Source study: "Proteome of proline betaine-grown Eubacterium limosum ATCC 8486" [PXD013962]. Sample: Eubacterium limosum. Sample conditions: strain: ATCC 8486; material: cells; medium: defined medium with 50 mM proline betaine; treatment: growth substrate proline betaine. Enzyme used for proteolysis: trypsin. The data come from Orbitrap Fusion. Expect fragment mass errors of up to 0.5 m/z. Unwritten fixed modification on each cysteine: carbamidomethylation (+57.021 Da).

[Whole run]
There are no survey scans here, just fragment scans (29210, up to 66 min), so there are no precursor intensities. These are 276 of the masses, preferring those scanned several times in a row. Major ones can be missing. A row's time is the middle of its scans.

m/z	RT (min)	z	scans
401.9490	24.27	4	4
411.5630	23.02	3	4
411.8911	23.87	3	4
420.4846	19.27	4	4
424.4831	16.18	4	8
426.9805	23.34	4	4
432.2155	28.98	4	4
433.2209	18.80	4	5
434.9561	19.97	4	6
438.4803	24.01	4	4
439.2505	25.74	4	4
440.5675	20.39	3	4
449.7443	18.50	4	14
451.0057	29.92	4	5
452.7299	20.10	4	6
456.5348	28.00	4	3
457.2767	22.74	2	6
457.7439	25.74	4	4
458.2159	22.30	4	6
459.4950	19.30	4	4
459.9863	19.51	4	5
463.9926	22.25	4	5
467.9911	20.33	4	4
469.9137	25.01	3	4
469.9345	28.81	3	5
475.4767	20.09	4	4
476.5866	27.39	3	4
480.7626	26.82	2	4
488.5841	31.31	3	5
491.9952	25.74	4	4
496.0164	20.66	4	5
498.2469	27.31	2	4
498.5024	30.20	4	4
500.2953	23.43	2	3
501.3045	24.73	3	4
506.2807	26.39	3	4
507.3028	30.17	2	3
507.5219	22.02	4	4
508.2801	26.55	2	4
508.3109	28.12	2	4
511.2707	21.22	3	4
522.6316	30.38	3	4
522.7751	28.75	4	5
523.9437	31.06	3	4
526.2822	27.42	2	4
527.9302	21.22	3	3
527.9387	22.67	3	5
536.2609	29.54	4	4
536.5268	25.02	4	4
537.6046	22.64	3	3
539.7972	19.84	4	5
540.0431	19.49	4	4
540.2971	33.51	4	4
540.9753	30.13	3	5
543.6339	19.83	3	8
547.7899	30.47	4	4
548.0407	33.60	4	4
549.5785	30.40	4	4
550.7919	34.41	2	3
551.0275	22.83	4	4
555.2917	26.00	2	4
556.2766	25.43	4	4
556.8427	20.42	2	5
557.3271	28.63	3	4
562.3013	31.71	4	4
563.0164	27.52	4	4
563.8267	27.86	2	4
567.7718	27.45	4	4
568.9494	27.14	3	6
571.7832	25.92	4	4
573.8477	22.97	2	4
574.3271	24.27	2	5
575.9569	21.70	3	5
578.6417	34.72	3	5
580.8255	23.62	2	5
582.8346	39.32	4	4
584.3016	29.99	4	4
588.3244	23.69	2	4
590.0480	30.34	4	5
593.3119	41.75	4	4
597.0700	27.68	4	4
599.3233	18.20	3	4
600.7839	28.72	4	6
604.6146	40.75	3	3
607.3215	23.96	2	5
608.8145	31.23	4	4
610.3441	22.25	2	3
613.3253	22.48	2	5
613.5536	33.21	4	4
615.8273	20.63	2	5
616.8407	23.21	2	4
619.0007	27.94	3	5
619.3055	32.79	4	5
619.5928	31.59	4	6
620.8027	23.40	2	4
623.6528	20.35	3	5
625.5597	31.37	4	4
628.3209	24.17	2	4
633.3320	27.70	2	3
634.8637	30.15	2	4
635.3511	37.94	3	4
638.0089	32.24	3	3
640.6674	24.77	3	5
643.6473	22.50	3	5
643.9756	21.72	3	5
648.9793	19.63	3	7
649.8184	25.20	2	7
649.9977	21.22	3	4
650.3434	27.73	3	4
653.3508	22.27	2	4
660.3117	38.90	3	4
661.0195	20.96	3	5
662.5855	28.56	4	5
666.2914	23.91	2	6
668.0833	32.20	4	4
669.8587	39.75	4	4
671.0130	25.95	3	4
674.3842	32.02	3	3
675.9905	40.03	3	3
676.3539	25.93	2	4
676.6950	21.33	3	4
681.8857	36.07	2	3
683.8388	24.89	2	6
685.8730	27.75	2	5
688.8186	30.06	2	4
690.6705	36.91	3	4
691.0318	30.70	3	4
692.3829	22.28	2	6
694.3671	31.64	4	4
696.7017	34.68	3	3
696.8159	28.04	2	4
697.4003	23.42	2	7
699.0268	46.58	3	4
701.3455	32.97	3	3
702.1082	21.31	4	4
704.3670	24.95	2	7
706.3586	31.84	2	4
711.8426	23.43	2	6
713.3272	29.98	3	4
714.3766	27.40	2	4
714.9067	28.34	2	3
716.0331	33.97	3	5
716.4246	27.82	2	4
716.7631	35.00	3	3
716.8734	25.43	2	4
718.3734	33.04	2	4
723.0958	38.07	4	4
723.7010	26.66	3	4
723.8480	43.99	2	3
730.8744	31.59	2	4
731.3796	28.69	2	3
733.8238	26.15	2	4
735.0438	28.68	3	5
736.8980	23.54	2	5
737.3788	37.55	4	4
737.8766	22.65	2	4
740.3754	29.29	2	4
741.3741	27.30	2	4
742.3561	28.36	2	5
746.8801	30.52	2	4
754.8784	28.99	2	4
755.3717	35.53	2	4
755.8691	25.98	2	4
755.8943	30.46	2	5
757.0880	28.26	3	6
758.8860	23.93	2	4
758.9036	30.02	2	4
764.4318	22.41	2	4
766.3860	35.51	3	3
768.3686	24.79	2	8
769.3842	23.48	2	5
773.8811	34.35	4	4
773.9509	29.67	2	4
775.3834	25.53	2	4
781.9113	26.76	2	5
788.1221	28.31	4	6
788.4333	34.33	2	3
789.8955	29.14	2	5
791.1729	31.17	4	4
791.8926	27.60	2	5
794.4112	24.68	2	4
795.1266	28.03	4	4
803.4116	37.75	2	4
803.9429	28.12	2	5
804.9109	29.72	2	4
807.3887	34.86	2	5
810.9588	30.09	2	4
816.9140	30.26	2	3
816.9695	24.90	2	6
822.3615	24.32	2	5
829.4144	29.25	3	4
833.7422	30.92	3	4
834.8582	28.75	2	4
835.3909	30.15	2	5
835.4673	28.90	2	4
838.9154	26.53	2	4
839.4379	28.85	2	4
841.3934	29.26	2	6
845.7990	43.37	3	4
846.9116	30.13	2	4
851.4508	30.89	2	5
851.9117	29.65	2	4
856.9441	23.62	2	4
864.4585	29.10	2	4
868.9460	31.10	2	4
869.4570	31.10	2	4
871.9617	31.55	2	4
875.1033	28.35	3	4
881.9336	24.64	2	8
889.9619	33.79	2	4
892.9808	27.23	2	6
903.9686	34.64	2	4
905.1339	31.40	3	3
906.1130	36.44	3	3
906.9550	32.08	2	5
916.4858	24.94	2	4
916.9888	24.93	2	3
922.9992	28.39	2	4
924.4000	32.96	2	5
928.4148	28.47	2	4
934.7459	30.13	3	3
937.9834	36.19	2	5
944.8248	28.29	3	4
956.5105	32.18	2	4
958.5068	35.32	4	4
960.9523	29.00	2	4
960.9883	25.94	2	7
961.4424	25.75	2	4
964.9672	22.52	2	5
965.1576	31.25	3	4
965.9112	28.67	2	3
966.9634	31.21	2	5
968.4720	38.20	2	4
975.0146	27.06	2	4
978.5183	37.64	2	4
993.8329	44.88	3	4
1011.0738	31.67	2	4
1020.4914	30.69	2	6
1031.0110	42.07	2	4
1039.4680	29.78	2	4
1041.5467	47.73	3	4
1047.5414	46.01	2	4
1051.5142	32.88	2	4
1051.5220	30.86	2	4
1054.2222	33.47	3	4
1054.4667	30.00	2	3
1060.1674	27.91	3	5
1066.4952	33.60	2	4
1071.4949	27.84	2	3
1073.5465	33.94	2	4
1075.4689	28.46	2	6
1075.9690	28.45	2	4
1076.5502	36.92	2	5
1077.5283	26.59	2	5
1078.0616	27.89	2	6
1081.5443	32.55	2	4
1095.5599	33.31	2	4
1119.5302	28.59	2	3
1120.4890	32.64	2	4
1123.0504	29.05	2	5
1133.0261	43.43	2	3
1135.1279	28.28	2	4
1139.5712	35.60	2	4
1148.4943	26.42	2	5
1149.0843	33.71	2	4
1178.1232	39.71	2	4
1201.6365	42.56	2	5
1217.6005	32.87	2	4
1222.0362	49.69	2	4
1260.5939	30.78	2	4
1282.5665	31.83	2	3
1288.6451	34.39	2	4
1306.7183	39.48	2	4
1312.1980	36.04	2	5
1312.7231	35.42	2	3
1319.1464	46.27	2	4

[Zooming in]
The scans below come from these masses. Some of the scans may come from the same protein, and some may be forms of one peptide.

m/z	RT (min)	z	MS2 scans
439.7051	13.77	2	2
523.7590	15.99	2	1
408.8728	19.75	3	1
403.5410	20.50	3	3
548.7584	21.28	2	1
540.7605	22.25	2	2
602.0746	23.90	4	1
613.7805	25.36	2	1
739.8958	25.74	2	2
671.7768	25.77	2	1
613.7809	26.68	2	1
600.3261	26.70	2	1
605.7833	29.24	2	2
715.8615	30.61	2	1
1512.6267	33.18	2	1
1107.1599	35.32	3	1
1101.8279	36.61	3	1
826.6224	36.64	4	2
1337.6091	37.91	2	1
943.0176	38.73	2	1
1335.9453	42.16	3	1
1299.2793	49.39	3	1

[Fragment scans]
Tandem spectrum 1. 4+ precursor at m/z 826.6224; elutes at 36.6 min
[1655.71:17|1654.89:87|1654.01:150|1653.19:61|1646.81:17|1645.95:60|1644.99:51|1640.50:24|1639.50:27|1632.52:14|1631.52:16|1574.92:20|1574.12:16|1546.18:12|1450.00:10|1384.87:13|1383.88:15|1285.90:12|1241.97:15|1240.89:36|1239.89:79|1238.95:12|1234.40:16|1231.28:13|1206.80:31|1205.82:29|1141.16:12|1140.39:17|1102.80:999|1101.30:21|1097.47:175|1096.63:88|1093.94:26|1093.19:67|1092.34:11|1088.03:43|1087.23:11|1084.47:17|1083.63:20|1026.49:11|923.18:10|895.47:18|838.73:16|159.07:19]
Putative peptide: EFGGMTPTGMTFGELASMTGGGVQTPGFMGHGR
Estimated confidence: tentative, 60%
Other contenders: other, tentative, 40%
Protein: CO-methylating acetyl-CoA synthase (acsB, A0AAC9W319), if the peptide is right
Fragment ions: 1097.47 (y_22++)

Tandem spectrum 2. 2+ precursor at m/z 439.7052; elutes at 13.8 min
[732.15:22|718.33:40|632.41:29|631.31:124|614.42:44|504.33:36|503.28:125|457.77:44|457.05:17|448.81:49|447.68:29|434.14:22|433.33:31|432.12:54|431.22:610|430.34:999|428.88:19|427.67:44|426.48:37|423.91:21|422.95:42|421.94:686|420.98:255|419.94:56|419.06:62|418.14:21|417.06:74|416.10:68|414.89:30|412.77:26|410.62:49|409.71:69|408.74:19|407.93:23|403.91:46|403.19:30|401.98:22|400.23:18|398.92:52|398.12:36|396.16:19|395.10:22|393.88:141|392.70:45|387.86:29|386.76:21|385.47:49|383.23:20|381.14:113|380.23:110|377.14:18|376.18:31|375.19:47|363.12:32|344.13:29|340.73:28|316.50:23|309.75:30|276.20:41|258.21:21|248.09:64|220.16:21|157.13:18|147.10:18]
Putative peptide: CSQGAVEK
Estimated confidence: confident, 99%
Protein: CO-methylating acetyl-CoA synthase (acsB, A0AAC9W319)
Fragment ions: 147.10 (y_1); 220.16 (a_2); 248.09 (b_2); 276.20 (y_2); 375.19 (y_3); 416.10 (b_4-NH3); 430.34 (prec-H2O++); 503.28 (y_5); 631.31 (y_6); 632.41 (y_6 M+1); 718.33 (y_7); 732.15 (b_7)

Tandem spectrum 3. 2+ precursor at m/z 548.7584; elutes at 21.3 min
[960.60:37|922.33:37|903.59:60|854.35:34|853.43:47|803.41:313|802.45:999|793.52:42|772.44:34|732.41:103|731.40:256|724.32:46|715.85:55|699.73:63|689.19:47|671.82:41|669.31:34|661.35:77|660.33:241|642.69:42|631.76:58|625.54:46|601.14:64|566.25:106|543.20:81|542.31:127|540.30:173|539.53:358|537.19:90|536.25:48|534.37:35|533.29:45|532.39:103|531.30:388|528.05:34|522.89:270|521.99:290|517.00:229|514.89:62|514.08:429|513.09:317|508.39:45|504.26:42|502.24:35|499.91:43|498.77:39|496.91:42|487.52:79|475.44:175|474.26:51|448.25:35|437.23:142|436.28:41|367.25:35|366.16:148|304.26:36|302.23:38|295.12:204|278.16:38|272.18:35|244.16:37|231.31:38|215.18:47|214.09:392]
Putative peptide: FM[Oxidation]AAEGGIER
Estimated confidence: confident, 99%
Protein: CO-methylating acetyl-CoA synthase (acsB, A0AAC9W319)
Fragment ions: 295.12 (b_2); 304.26 (y_2); 366.16 (b_3); 367.25 (b_3 M+1); 437.23 (b_4); 474.26 (y_4); 475.44 (y_9++); 531.30 (y_5); 532.39 (y_5 M+1); 539.53 (prec-H2O++); 566.25 (b_5); 660.33 (y_6); 661.35 (y_6 M+1); 731.40 (y_7); 732.41 (y_7 M+1); 793.52 (b_8); 802.45 (y_8); 803.41 (y_8 M+1); 922.33 (b_9)

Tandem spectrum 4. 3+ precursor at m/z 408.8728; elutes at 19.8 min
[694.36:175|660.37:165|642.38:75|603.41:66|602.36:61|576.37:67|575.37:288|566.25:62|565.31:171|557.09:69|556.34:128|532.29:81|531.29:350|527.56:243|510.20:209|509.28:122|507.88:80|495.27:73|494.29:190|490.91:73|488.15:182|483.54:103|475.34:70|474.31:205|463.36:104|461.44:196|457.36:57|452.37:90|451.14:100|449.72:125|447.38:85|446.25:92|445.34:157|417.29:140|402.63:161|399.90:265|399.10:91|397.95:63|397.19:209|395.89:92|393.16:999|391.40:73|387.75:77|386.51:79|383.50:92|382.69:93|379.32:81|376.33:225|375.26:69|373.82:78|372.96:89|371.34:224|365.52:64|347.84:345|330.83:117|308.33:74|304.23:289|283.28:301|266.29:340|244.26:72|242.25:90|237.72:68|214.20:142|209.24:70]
Compared with scan 3, the neutral mass is about 128.09 Da heavier. Recurring here: scan 3's y_2, y_4, y_5 and y_6. Moved by the same mass: scan 3's b_3 to 494.29 (b_4 here), b_4 to 565.31 (b_5 here), b_5 to 694.36 (b_6 here).
Putative peptide: KFM[Oxidation]AAEGGIER
Estimated confidence: confident, 99%
Protein: CO-methylating acetyl-CoA synthase (acsB, A0AAC9W319)
Fragment ions: 209.24 (y_3++); 237.72 (y_4++); 266.29 (y_5++); 283.28 (b_5++); 304.23 (y_2); 330.83 (y_6++); 347.84 (b_6++); 376.33 (b_7++); 417.29 (y_3); 461.44 (b_9++); 474.31 (y_4); 494.29 (b_4); 495.27 (b_4 M+1); 531.29 (y_5); 532.29 (y_5 M+1); 565.31 (b_5); 566.25 (b_5 M+1); 642.38 (y_6-H2O); 660.37 (y_6); 694.36 (b_6)

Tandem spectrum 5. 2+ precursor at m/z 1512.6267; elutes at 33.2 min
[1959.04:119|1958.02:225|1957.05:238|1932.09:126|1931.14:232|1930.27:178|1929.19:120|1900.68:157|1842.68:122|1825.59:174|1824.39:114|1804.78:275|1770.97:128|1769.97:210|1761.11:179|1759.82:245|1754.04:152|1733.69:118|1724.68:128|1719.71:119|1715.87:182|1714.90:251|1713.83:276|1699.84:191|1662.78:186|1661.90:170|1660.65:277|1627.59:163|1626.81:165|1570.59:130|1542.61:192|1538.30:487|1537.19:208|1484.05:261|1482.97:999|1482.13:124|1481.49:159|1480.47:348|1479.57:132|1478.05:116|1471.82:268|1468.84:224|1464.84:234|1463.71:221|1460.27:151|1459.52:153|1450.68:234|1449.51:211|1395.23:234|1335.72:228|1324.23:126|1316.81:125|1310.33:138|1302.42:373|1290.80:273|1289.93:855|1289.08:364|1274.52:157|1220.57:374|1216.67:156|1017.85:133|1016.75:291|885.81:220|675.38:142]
Putative peptide: SM[Oxidation]GEGPEYEAGWSYGADCGVNDLAAICK as its M+1 isotope
Estimated confidence: doubtful, 30%
Other contenders: [Gln->pyro-Glu]-QYGDFFFSVMPCVFYGENDNFNSEK, doubtful, 30%; other, tentative, 40%
More than one peptide fits the precursor and some of the fragments.
Protein: Aldehyde ferredoxin oxidoreductase (B2M23_16025, A0AAC9W3R8), if the peptide is right
Fragment ions (first sequence): 675.38 (y_6); 1220.57 (y_11); 1302.42 (y_24++); 1310.33 (b_12); 1335.72 (y_12); 1395.23 (y_26++); 1463.71 (y_14); 1464.84 (y_14 M+1); 1468.84 (y_27++); 1542.61 (b_14-H2O); 1626.81 (y_15); 1713.83 (y_16); 1714.90 (y_16 M+1); 1957.05 (y_18); 1958.02 (y_18 M+1)

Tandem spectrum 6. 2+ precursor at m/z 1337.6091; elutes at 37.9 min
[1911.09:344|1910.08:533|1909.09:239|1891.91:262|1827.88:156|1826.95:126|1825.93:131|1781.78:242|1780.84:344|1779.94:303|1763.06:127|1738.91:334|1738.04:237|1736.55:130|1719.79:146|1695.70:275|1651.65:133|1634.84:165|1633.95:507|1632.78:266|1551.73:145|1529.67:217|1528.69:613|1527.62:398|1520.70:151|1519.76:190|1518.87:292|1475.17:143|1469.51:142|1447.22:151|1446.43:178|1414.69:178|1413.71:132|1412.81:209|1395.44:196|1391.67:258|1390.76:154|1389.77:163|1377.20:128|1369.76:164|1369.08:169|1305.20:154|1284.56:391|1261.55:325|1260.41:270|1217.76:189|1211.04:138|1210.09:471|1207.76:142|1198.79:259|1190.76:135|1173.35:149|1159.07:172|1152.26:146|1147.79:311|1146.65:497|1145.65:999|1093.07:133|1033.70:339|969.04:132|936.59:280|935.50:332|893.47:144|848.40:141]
Putative peptide: unidentified

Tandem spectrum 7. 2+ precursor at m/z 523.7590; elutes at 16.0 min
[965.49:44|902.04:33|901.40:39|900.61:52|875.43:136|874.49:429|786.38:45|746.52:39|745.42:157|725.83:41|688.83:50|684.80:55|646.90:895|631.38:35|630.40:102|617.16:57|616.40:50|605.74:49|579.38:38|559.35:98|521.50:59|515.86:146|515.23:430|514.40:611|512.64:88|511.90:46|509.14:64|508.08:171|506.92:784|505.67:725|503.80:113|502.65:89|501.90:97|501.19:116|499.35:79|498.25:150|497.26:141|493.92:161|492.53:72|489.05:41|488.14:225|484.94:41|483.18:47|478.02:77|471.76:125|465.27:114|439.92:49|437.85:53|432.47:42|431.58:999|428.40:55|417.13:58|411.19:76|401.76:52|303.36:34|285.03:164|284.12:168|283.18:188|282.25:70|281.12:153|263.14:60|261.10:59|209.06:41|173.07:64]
Putative peptide: TAEDAQGLNK
Estimated confidence: confident, 99%
Protein: Lipoprotein signal peptidase (lspA, A0ABT5USM2)
Fragment ions: 173.07 (b_2); 261.10 (y_2); 417.13 (b_4); 437.85 (y_8++); 488.14 (b_5); 489.05 (b_5 M+1); 514.40 (prec-H2O++); 559.35 (y_5); 616.40 (b_6); 630.40 (y_6); 631.38 (y_6 M+1); 745.42 (y_7); 746.52 (y_7 M+1); 786.38 (b_8); 874.49 (y_8); 875.43 (y_8 M+1)

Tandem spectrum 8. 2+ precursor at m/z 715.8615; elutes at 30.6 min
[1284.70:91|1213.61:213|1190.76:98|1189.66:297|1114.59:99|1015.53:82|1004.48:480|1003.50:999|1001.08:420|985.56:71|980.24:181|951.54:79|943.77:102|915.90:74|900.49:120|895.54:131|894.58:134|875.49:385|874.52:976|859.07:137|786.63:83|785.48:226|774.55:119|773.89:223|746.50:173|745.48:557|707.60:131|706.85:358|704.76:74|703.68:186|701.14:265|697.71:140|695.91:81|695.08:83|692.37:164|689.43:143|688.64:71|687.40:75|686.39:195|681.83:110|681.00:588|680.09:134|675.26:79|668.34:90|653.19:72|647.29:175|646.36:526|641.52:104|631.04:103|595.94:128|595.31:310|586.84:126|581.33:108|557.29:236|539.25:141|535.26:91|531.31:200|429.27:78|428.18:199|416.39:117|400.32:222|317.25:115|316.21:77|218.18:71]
Putative peptide: LGAWEEVN[Deamidated]DVVAK
Estimated confidence: confident, 99%
Protein: CO-methylating acetyl-CoA synthase (acsB, A0AAC9W319)
Fragment ions: 218.18 (y_2); 317.25 (y_3); 400.32 (a_4); 416.39 (y_4); 428.18 (b_4); 429.27 (b_4 M+1); 531.31 (y_5); 539.25 (b_5-H2O); 557.29 (b_5); 595.31 (y_10++); 631.04 (y_11++); 646.36 (y_6); 647.29 (y_6 M+1); 668.34 (b_6-H2O); 686.39 (b_6); 687.40 (b_6 M+1); 706.85 (prec-H2O++); 745.48 (y_7); 746.50 (y_7 M+1); 785.48 (b_7); 786.63 (b_7 M+1); 874.52 (y_8); 875.49 (y_8 M+1); 900.49 (b_8); 985.56 (y_9-H2O); 1003.50 (y_9); 1004.48 (y_9 M+1); 1015.53 (b_9); 1114.59 (b_10); 1189.66 (y_10); 1190.76 (y_10 M+1); 1213.61 (b_11); 1284.70 (b_12)

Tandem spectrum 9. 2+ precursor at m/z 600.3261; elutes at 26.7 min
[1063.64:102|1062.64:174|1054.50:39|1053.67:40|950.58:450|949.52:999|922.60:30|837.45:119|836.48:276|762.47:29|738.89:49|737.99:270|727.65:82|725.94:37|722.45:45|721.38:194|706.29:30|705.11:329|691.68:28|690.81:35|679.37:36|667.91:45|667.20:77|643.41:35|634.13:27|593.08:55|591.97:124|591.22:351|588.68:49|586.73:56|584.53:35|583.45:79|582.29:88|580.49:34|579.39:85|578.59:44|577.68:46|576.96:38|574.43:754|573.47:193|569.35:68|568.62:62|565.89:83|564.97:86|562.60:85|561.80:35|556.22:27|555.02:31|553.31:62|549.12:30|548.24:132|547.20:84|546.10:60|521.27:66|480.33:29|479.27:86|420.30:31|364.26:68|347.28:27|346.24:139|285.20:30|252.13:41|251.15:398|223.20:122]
Putative peptide: HLIDSLTCLK
Estimated confidence: confident, 99%
Protein: Ribosomal RNA small subunit methyltransferase G (rsmG, A0AAC9QS08)
Fragment ions: 223.20 (a_2); 251.15 (b_2); 346.24 (b_3-H2O); 364.26 (b_3); 420.30 (y_3); 479.27 (b_4); 480.33 (b_4 M+1); 521.27 (y_4); 548.24 (b_5-H2O); 549.12 (b_5-H2O M+1); 591.22 (prec-H2O++); 679.37 (b_6); 721.38 (y_6); 722.45 (y_6 M+1); 762.47 (b_7-H2O); 836.48 (y_7); 837.45 (y_7 M+1); 949.52 (y_8); 950.58 (y_8 M+1); 1053.67 (b_9); 1062.64 (y_9); 1063.64 (y_9 M+1)

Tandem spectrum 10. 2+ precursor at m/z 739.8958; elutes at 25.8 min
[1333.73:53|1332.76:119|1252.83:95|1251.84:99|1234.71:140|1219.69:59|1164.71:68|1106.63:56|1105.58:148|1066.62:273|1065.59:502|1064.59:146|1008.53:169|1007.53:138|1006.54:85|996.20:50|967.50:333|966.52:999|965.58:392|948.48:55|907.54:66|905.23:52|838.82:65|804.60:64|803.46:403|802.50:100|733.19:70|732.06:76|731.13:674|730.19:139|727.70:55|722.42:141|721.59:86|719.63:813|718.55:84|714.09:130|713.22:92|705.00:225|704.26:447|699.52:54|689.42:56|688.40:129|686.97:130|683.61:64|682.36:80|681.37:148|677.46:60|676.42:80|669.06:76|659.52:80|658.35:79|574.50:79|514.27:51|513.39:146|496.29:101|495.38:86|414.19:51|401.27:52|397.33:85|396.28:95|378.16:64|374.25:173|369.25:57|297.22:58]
Putative peptide: none found

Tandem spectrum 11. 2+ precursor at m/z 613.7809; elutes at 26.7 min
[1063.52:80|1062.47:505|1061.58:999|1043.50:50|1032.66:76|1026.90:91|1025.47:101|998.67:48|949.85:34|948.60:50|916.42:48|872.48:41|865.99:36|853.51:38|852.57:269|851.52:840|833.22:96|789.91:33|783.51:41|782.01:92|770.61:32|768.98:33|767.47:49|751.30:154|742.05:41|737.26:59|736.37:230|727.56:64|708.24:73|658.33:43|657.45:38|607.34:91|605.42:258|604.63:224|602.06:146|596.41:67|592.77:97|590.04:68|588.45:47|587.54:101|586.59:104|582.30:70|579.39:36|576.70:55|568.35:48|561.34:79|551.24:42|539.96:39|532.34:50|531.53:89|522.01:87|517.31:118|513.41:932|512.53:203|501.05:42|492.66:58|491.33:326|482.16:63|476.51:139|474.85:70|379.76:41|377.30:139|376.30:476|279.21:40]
Putative peptide: GHPALEMDPIM[Oxidation]
Estimated confidence: confident, 99%
Protein: CO-methylating acetyl-CoA synthase (acsB, A0AAC9W319)
Fragment ions: 279.21 (y_2); 376.30 (y_3); 377.30 (y_3 M+1); 476.51 (b_5); 491.33 (y_4); 531.53 (b_10++); 605.42 (b_6); 736.37 (b_7); 737.26 (b_7 M+1); 751.30 (y_6); 851.52 (b_8); 852.57 (b_8 M+1); 948.60 (b_9); 1032.66 (y_9); 1043.50 (b_10-H2O); 1061.58 (b_10); 1062.47 (b_10 M+1)

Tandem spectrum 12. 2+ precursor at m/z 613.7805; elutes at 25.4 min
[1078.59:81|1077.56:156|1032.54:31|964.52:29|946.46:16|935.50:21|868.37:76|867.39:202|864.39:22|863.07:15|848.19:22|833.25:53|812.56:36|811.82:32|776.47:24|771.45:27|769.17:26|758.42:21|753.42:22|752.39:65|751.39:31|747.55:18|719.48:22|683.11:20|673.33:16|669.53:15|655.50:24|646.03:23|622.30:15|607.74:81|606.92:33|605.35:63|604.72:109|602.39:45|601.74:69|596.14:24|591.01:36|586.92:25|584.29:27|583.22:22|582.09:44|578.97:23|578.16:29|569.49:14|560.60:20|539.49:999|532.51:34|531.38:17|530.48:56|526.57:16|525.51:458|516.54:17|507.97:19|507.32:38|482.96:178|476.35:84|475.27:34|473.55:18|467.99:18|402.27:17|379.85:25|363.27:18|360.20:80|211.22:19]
The same precursor as scan 11. A modification may sit on another residue here, which would move the fragments between the two sites. Shared peaks include that scan's b_5, b_6, y_6 and y_9.
Putative peptide: GHPALEM[Oxidation]DPIM
Estimated confidence: confident, 99%
Protein: CO-methylating acetyl-CoA synthase (acsB, A0AAC9W319)
Fragment ions: 360.20 (y_3); 363.27 (b_4); 475.27 (y_4); 476.35 (b_5); 482.96 (b_9++); 539.49 (b_10++); 604.72 (prec-H2O++); 605.35 (b_6); 751.39 (y_6); 752.39 (b_7); 753.42 (b_7 M+1); 864.39 (y_7); 867.39 (b_8); 868.37 (b_8 M+1); 935.50 (y_8); 946.46 (b_9-H2O); 964.52 (b_9); 1032.54 (y_9); 1077.56 (b_10); 1078.59 (b_10 M+1)

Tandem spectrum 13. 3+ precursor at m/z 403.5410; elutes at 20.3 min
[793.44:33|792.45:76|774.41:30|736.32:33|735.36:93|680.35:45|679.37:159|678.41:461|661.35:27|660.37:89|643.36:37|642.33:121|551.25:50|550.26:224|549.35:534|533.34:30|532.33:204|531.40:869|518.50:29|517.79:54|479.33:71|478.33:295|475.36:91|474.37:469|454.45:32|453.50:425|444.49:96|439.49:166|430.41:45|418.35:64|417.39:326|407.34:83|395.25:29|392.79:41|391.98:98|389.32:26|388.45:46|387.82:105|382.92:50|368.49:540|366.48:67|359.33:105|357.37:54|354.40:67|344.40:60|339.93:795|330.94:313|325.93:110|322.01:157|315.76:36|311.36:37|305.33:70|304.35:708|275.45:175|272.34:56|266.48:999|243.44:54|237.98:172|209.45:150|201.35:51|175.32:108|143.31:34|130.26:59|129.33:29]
Relative to scan 4, this peptide measures about 16.00 Da lighter. Shared peaks include that scan's y_2, y_3, y_3++, y_4, y_4++, y_5, y_5++ and y_6++. Moved by the same mass, divided by the ion's charge: that scan's b_4 to 478.33, b_5 to 549.35, b_5++ to 275.45, b_6 to 678.41, b_6++ to 339.93.
Putative peptide: KFMAAEGGIER
Estimated confidence: confident, 99%
Protein: CO-methylating acetyl-CoA synthase (acsB, A0AAC9W319)
Fragment ions: 175.32 (y_1); 209.45 (y_3++); 237.98 (y_4++); 266.48 (y_5++); 275.45 (b_5++); 304.35 (y_2); 330.94 (y_6++); 339.93 (b_6++); 359.33 (b_7-H2O++); 366.48 (y_7++); 368.49 (b_7++); 387.82 (b_8-H2O++); 407.34 (b_3); 417.39 (y_3); 418.35 (y_3 M+1); 444.49 (b_9-H2O++); 453.50 (b_9++); 474.37 (y_4); 475.36 (y_4 M+1); 478.33 (b_4); 479.33 (b_4 M+1); 531.40 (y_5); 532.33 (y_5 M+1); 549.35 (b_5); 550.26 (b_5 M+1); 660.37 (y_6 or b_6-H2O); 678.41 (b_6); 679.37 (b_6 M+1); 735.36 (b_7); 736.32 (b_7 M+1); 774.41 (b_8-H2O); 792.45 (b_8); 793.44 (b_8 M+1)

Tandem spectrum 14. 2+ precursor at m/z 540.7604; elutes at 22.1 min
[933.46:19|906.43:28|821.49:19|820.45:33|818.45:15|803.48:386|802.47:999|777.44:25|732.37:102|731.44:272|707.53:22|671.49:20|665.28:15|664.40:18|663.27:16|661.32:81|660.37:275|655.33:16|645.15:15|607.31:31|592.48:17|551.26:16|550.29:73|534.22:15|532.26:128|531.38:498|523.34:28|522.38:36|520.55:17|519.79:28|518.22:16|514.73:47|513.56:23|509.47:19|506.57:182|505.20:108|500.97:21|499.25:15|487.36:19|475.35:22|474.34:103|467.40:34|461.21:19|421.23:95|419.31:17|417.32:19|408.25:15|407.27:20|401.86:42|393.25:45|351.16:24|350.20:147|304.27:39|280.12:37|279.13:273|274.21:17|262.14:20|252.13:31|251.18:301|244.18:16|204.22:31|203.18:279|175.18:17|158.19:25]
Against scan 3, this peptide measures about 16.00 Da lighter. Shared peaks include scan 3's y_2, y_4, y_5, y_6, y_7 and y_8. Shifted by that mass: that scan's b_2 to 279.13, b_3 to 350.20, b_4 to 421.23, b_5 to 550.29, b_8 to 777.44.
Putative peptide: FMAAEGGIER
Estimated confidence: confident, 99%
Protein: CO-methylating acetyl-CoA synthase (acsB, A0AAC9W319)
Fragment ions: 158.19 (y_1-NH3); 175.18 (y_1); 251.18 (a_2); 279.13 (b_2); 304.27 (y_2); 350.20 (b_3); 351.16 (b_3 M+1); 393.25 (a_4); 401.86 (y_8++); 417.32 (y_3); 421.23 (b_4); 467.40 (y_9++); 474.34 (y_4); 475.35 (y_4 M+1); 522.38 (a_5); 531.38 (y_5); 550.29 (b_5); 551.26 (b_5 M+1); 607.31 (b_6); 660.37 (y_6); 661.32 (y_6 M+1); 731.44 (y_7); 732.37 (y_7 M+1); 777.44 (b_8); 802.47 (y_8); 803.48 (y_8 M+1); 906.43 (b_9)

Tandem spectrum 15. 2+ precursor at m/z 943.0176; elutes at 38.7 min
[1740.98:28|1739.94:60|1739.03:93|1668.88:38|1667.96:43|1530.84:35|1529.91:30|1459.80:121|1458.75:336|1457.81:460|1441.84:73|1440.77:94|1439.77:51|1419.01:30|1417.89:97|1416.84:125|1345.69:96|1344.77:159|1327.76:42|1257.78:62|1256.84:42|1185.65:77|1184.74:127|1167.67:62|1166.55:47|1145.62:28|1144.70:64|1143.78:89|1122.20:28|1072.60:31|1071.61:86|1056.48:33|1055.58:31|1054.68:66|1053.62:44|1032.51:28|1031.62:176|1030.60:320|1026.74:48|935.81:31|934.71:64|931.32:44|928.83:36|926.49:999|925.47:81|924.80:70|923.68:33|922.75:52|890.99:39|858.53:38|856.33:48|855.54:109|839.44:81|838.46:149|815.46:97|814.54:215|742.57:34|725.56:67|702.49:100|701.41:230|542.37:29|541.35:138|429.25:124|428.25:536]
Putative peptide: AVANLCLLSELCLPLAK
Estimated confidence: confident, 99%
Protein: Ribosomal RNA small subunit methyltransferase G (rsmG, A0AAC9QS08)
Fragment ions: 428.25 (y_4); 429.25 (y_4 M+1); 541.35 (y_5); 542.37 (y_5 M+1); 701.41 (y_6); 702.49 (y_6 M+1); 725.56 (b_7-NH3); 742.57 (b_7); 814.54 (y_7); 815.46 (y_7 M+1); 838.46 (b_8-NH3); 839.44 (b_8-NH3 M+1); 855.54 (b_8); 925.47 (b_9-NH3); 926.49 (y_8-NH3); 1030.60 (y_9); 1031.62 (y_9 M+1); 1053.62 (b_10-H2O); 1054.68 (b_10-NH3); 1055.58 (b_10-NH3 M+1); 1071.61 (b_10); 1072.60 (b_10 M+1); 1143.78 (y_10); 1144.70 (y_10 M+1); 1167.67 (b_11-NH3); 1184.74 (b_11); 1185.65 (b_11 M+1); 1256.84 (y_11); 1327.76 (b_12-NH3); 1344.77 (b_12); 1345.69 (b_12 M+1); 1416.84 (y_12); 1417.89 (y_12 M+1); 1439.77 (b_13-H2O); 1440.77 (b_13-NH3); 1441.84 (b_13-NH3 M+1); 1457.81 (b_13); 1458.75 (b_13 M+1); 1529.91 (y_13); 1530.84 (y_13 M+1); 1667.96 (b_15); 1668.88 (b_15 M+1); 1739.03 (b_16); 1739.94 (b_16 M+1)

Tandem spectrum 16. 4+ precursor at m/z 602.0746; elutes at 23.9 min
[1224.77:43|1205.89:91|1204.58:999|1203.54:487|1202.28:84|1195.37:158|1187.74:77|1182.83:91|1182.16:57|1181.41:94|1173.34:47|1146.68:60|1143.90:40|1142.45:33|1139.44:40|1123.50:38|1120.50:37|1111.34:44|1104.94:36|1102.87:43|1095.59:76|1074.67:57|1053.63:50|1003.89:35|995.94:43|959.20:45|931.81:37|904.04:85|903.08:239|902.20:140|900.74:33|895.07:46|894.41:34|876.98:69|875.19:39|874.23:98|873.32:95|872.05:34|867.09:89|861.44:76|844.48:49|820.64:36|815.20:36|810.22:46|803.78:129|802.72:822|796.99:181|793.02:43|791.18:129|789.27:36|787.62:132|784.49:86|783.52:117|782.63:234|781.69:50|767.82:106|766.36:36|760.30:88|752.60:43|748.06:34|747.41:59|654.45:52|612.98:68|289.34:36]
Putative peptide: unassigned

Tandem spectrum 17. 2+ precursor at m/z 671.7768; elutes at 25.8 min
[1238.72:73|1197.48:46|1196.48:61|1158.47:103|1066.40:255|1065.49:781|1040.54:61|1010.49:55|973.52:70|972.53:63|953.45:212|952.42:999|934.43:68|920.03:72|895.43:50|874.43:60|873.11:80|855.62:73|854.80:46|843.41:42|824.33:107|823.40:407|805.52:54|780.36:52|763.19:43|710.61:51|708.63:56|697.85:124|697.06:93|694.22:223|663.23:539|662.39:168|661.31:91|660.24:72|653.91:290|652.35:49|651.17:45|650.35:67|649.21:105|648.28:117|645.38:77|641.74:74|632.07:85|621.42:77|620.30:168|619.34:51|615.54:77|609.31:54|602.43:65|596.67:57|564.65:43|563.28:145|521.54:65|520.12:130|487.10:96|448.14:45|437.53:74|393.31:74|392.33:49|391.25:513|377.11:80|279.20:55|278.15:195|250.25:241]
Putative peptide: NYLEEMDDGEK
Estimated confidence: confident, 99%
Protein: Ribosomal RNA small subunit methyltransferase G (rsmG, A0AAC9QS08)
Fragment ions: 250.25 (a_2); 278.15 (b_2); 391.25 (b_3); 392.33 (b_3 M+1); 448.14 (y_4); 520.12 (b_4); 563.28 (y_5); 663.23 (prec-H2O++); 694.22 (y_6); 780.36 (b_6); 823.40 (y_7); 824.33 (y_7 M+1); 895.43 (b_7); 934.43 (y_8-H2O); 952.42 (y_8); 953.45 (y_8 M+1); 1010.49 (b_8); 1065.49 (y_9); 1066.40 (y_9 M+1); 1196.48 (b_10); 1197.48 (b_10 M+1)

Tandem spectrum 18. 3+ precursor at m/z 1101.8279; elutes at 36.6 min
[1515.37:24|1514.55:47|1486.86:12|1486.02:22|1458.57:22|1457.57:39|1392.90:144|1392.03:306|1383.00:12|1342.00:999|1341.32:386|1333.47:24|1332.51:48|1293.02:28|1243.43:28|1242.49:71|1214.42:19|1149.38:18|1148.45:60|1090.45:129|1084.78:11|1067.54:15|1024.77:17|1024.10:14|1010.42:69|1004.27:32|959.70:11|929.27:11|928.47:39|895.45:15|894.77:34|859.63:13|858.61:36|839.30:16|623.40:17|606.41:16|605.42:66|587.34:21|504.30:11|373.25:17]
Putative peptide: EFGGMTPTGMTFGELASMTGGGVQTPGFMGHGR
Estimated confidence: fairly confident, 90%
Protein: CO-methylating acetyl-CoA synthase (acsB, A0AAC9W319)
Fragment ions: 1148.45 (y_23++); 1242.49 (y_25++); 1293.02 (y_26++); 1341.32 (y_27++); 1392.03 (y_28++); 1457.57 (y_29++); 1486.02 (y_30++); 1514.55 (y_31++)

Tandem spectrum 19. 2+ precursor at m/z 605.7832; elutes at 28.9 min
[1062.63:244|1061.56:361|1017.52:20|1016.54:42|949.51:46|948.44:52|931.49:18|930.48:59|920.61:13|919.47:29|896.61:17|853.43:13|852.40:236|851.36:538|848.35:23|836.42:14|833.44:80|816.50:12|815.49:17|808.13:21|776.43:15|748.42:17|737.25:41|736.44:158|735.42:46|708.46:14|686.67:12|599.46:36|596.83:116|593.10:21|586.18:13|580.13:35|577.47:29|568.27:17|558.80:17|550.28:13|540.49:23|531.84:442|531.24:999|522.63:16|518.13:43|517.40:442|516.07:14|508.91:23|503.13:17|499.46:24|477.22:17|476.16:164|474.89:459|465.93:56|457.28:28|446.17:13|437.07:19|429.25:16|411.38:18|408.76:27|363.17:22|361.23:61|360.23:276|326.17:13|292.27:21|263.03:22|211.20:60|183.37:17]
Compared with scan 12, this peptide measures about 15.99 Da lighter. Shared peaks include scan 12's b_4, b_5 and y_3. Shifted by that mass, divided by the ion's charge: that scan's b_7 to 736.44, b_8 to 851.36, b_9 to 948.44, b_9++ to 474.89, b_10 to 1061.56.
Putative peptide: GHPALEMDPIM
Estimated confidence: confident, 99%
Protein: CO-methylating acetyl-CoA synthase (acsB, A0AAC9W319)
Fragment ions: 263.03 (y_2); 292.27 (b_3); 360.23 (y_3); 361.23 (y_3 M+1); 363.17 (b_4); 457.28 (y_4-H2O); 474.89 (b_9++); 476.16 (b_5); 477.22 (b_5 M+1); 531.24 (b_10++); 596.83 (prec-H2O++); 735.42 (y_6); 736.44 (b_7); 737.25 (b_7 M+1); 833.44 (b_8-H2O); 848.35 (y_7); 851.36 (b_8); 852.40 (b_8 M+1); 919.47 (y_8); 920.61 (y_8 M+1); 930.48 (b_9-H2O); 931.49 (b_9-H2O M+1); 948.44 (b_9); 1016.54 (y_9); 1017.52 (y_9 M+1); 1061.56 (b_10); 1062.63 (b_10 M+1)

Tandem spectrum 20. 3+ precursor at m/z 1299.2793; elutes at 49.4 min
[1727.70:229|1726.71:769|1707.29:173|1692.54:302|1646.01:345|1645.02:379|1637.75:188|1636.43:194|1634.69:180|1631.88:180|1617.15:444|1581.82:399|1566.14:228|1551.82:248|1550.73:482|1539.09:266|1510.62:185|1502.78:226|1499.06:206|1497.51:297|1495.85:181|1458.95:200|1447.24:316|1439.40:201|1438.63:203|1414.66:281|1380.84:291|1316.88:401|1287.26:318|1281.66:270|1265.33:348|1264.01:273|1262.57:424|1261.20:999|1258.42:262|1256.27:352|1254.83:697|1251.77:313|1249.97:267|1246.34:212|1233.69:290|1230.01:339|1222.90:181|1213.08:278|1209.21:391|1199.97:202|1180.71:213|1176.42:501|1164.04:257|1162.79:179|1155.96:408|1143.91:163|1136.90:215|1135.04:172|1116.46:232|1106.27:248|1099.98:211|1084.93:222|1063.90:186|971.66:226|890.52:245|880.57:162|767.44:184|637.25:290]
Putative peptide: SVQELYGIENFTDMVCDETIAVDSEAVLEFLTEK as its M+1 isotope
Estimated confidence: fairly confident, 85%
Other contenders: other, doubtful, 15%
Protein: CO-methylating acetyl-CoA synthase (acsB, A0AAC9W319)
Fragment ions: 637.25 (y_5); 890.52 (b_8); 1084.93 (y_19++); 1116.46 (b_10-NH3 or b_19++); 1135.04 (y_20++); 1164.04 (b_20-H2O++); 1262.57 (b_11-H2O); 1414.66 (b_25-H2O++); 1438.63 (y_25++); 1458.95 (b_26++); 1550.73 (y_14); 1551.82 (y_14 M+1); 1726.71 (b_15); 1727.70 (b_15 M+1)

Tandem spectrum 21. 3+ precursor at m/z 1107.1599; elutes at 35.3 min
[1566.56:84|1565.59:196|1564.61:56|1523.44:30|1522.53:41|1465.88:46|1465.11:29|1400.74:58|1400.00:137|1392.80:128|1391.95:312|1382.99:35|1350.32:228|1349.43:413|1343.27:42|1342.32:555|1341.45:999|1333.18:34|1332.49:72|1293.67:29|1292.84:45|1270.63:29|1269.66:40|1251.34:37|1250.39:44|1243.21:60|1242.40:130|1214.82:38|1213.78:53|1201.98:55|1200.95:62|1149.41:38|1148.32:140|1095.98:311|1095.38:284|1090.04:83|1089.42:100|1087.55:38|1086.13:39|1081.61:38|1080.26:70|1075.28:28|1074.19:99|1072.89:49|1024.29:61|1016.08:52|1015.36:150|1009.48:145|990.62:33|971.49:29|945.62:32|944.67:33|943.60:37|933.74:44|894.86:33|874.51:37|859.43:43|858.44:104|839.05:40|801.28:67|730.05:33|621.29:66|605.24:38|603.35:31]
Compared with scan 18, the neutral mass is about 16.00 Da heavier. Recurring here: scan 18's y_23++, y_25++, y_26++, y_27++ and y_28++. Shifted by that mass, divided by the ion's charge: that scan's y_29++ to 1465.11.
Putative peptide: EFGGM[Oxidation]TPTGMTFGELASMTGGGVQTPGFMGHGR
Estimated confidence: leaning, 70%
Other contenders: EFGGMTPTGM[Oxidation]TFGELASMTGGGVQTPGFMGHGR, doubtful, 20%
The fragments leave the site open.
Protein: CO-methylating acetyl-CoA synthase (acsB, A0AAC9W319)
Fragment ions (first sequence): 839.05 (y_17++); 858.44 (y_8); 859.43 (y_8 M+1); 874.51 (y_18++); 1009.48 (y_31-H2O+++ or y_31-NH3+++); 1015.36 (y_31+++ or y_21-H2O++); 1087.55 (y_10); 1148.32 (y_23++); 1213.78 (y_24++); 1242.40 (y_25++); 1292.84 (y_26++); 1341.45 (y_27++); 1391.95 (y_28++); 1465.11 (y_29++)

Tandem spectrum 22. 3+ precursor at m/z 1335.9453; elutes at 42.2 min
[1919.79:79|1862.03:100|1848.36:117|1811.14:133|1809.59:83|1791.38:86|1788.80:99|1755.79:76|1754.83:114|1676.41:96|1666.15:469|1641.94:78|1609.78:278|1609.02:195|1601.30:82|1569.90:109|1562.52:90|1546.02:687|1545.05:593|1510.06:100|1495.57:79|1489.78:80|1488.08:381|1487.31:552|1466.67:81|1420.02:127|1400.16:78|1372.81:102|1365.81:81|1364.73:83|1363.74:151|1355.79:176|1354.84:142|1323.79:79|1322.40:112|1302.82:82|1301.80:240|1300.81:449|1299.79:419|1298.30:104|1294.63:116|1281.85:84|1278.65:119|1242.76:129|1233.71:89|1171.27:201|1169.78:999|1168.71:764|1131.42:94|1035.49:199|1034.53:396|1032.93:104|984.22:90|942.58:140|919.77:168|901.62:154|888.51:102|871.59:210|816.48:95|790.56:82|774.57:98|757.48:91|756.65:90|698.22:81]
Putative peptide: VTLYSILEDPMTSCGCFECICGIMPEAN[Deamidated]GVVIVNR
Estimated confidence: tentative, 60%
Other contenders: VTLYSILEDPMTSCGCFECICGIMPEANGVVIVN[Deamidated]R, doubtful, 20%; other, doubtful, 20%
The fragments leave the site open.
Protein: CO-methylating acetyl-CoA synthase (acsB, A0AAC9W319), if the peptide is right
Fragment ions (first sequence): 756.65 (y_7); 790.56 (b_7); 871.59 (y_8); 901.62 (b_8-H2O); 942.58 (y_9); 1034.53 (b_9); 1035.49 (b_9 M+1); 1168.71 (y_11); 1169.78 (y_20++); 1278.65 (y_22++); 1299.79 (y_12); 1322.40 (y_23++); 1363.74 (b_12); 1364.73 (b_12 M+1); 1372.81 (y_24++); 1420.02 (b_24++); 1609.02 (y_28++)

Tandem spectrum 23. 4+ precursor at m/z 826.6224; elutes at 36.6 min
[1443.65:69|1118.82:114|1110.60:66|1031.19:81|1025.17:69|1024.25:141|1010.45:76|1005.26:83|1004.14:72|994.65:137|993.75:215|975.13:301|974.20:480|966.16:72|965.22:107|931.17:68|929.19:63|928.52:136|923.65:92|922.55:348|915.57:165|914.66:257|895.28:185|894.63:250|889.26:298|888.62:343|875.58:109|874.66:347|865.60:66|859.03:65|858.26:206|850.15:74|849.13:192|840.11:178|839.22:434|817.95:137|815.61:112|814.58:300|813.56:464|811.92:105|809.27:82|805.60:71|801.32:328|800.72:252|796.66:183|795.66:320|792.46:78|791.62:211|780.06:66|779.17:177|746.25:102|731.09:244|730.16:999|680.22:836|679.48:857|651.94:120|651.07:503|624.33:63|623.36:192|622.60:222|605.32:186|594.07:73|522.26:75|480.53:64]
Putative peptide: EFGGMTPTGMTFGELASMTGGGVQTPGFMGHGR
Estimated confidence: confident, 99%
Protein: CO-methylating acetyl-CoA synthase (acsB, A0AAC9W319)
Fragment ions: 480.53 (y_9++); 522.26 (b_5); 594.07 (y_11++); 605.32 (b_6-H2O); 622.60 (y_12++); 651.07 (y_13++); 679.48 (y_14++); 730.16 (y_15++); 795.66 (y_16++); 805.60 (b_16-H2O++); 839.22 (y_17++); 849.13 (b_17-H2O++); 858.26 (y_8 or b_17++); 865.60 (y_18-H2O++); 874.66 (y_18++); 894.63 (y_27+++); 914.66 (b_18-H2O++); 931.17 (y_19++); 974.20 (b_19++); 1024.25 (y_21++); 1031.19 (b_21++); 1110.60 (b_11); 1443.65 (b_14)

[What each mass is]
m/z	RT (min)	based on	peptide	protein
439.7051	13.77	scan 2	CSQGAVEK	acsB
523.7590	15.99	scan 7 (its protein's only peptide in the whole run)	TAEDAQGLNK	lspA (rests on one peptide)
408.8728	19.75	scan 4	KFM[Oxidation]AAEGGIER	acsB
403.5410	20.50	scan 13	KFMAAEGGIER	acsB
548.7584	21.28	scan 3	FM[Oxidation]AAEGGIER	acsB
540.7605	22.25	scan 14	FMAAEGGIER	acsB
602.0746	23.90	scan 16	unassigned	-
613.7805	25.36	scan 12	GHPALEM[Oxidation]DPIM	acsB
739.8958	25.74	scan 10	unassigned	-
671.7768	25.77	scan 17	NYLEEMDDGEK	rsmG
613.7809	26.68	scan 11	GHPALEMDPIM[Oxidation]	acsB
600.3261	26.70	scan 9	HLIDSLTCLK	rsmG
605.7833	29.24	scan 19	GHPALEMDPIM	acsB
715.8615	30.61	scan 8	LGAWEEVN[Deamidated]DVVAK	acsB
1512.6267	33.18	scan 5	SM[Oxidation]GEGPEYEAGWSYGADCGVNDLAAICK as its M+1 isotope (only a guess)	Aldehyde ferredoxin oxidoreductase (A0AAC9W3R8), if the peptide is right
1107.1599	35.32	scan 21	EFGGM[Oxidation]TPTGMTFGELASMTGGGVQTPGFMGHGR (site uncertain)	acsB
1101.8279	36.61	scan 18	EFGGMTPTGMTFGELASMTGGGVQTPGFMGHGR	acsB
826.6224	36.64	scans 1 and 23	EFGGMTPTGMTFGELASMTGGGVQTPGFMGHGR	acsB
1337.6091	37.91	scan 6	unassigned	-
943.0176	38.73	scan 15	AVANLCLLSELCLPLAK	rsmG
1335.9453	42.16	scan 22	VTLYSILEDPMTSCGCFECICGIMPEAN[Deamidated]GVVIVNR (uncertain)	acsB, if the peptide is right
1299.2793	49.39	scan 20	SVQELYGIENFTDMVCDETIAVDSEAVLEFLTEK as its M+1 isotope	acsB

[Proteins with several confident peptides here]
- Scans 2, 3, 4, 8, 11, 12, 13, 14, 18, 19, 20, 21 and 23: 7 peptides of CO-methylating acetyl-CoA synthase (acsB, A0AAC9W319). These scans cover residues 547-567, 603-635, 642-652 and 671-715 of its 715 residues. Scans 1 and 22 may belong here too.
- Scans 9, 15 and 17: 3 peptides of Ribosomal RNA small subunit methyltransferase G (rsmG, A0AAC9QS08). These scans cover residues 55-64, 148-164 and 176-186 of its 239 residues.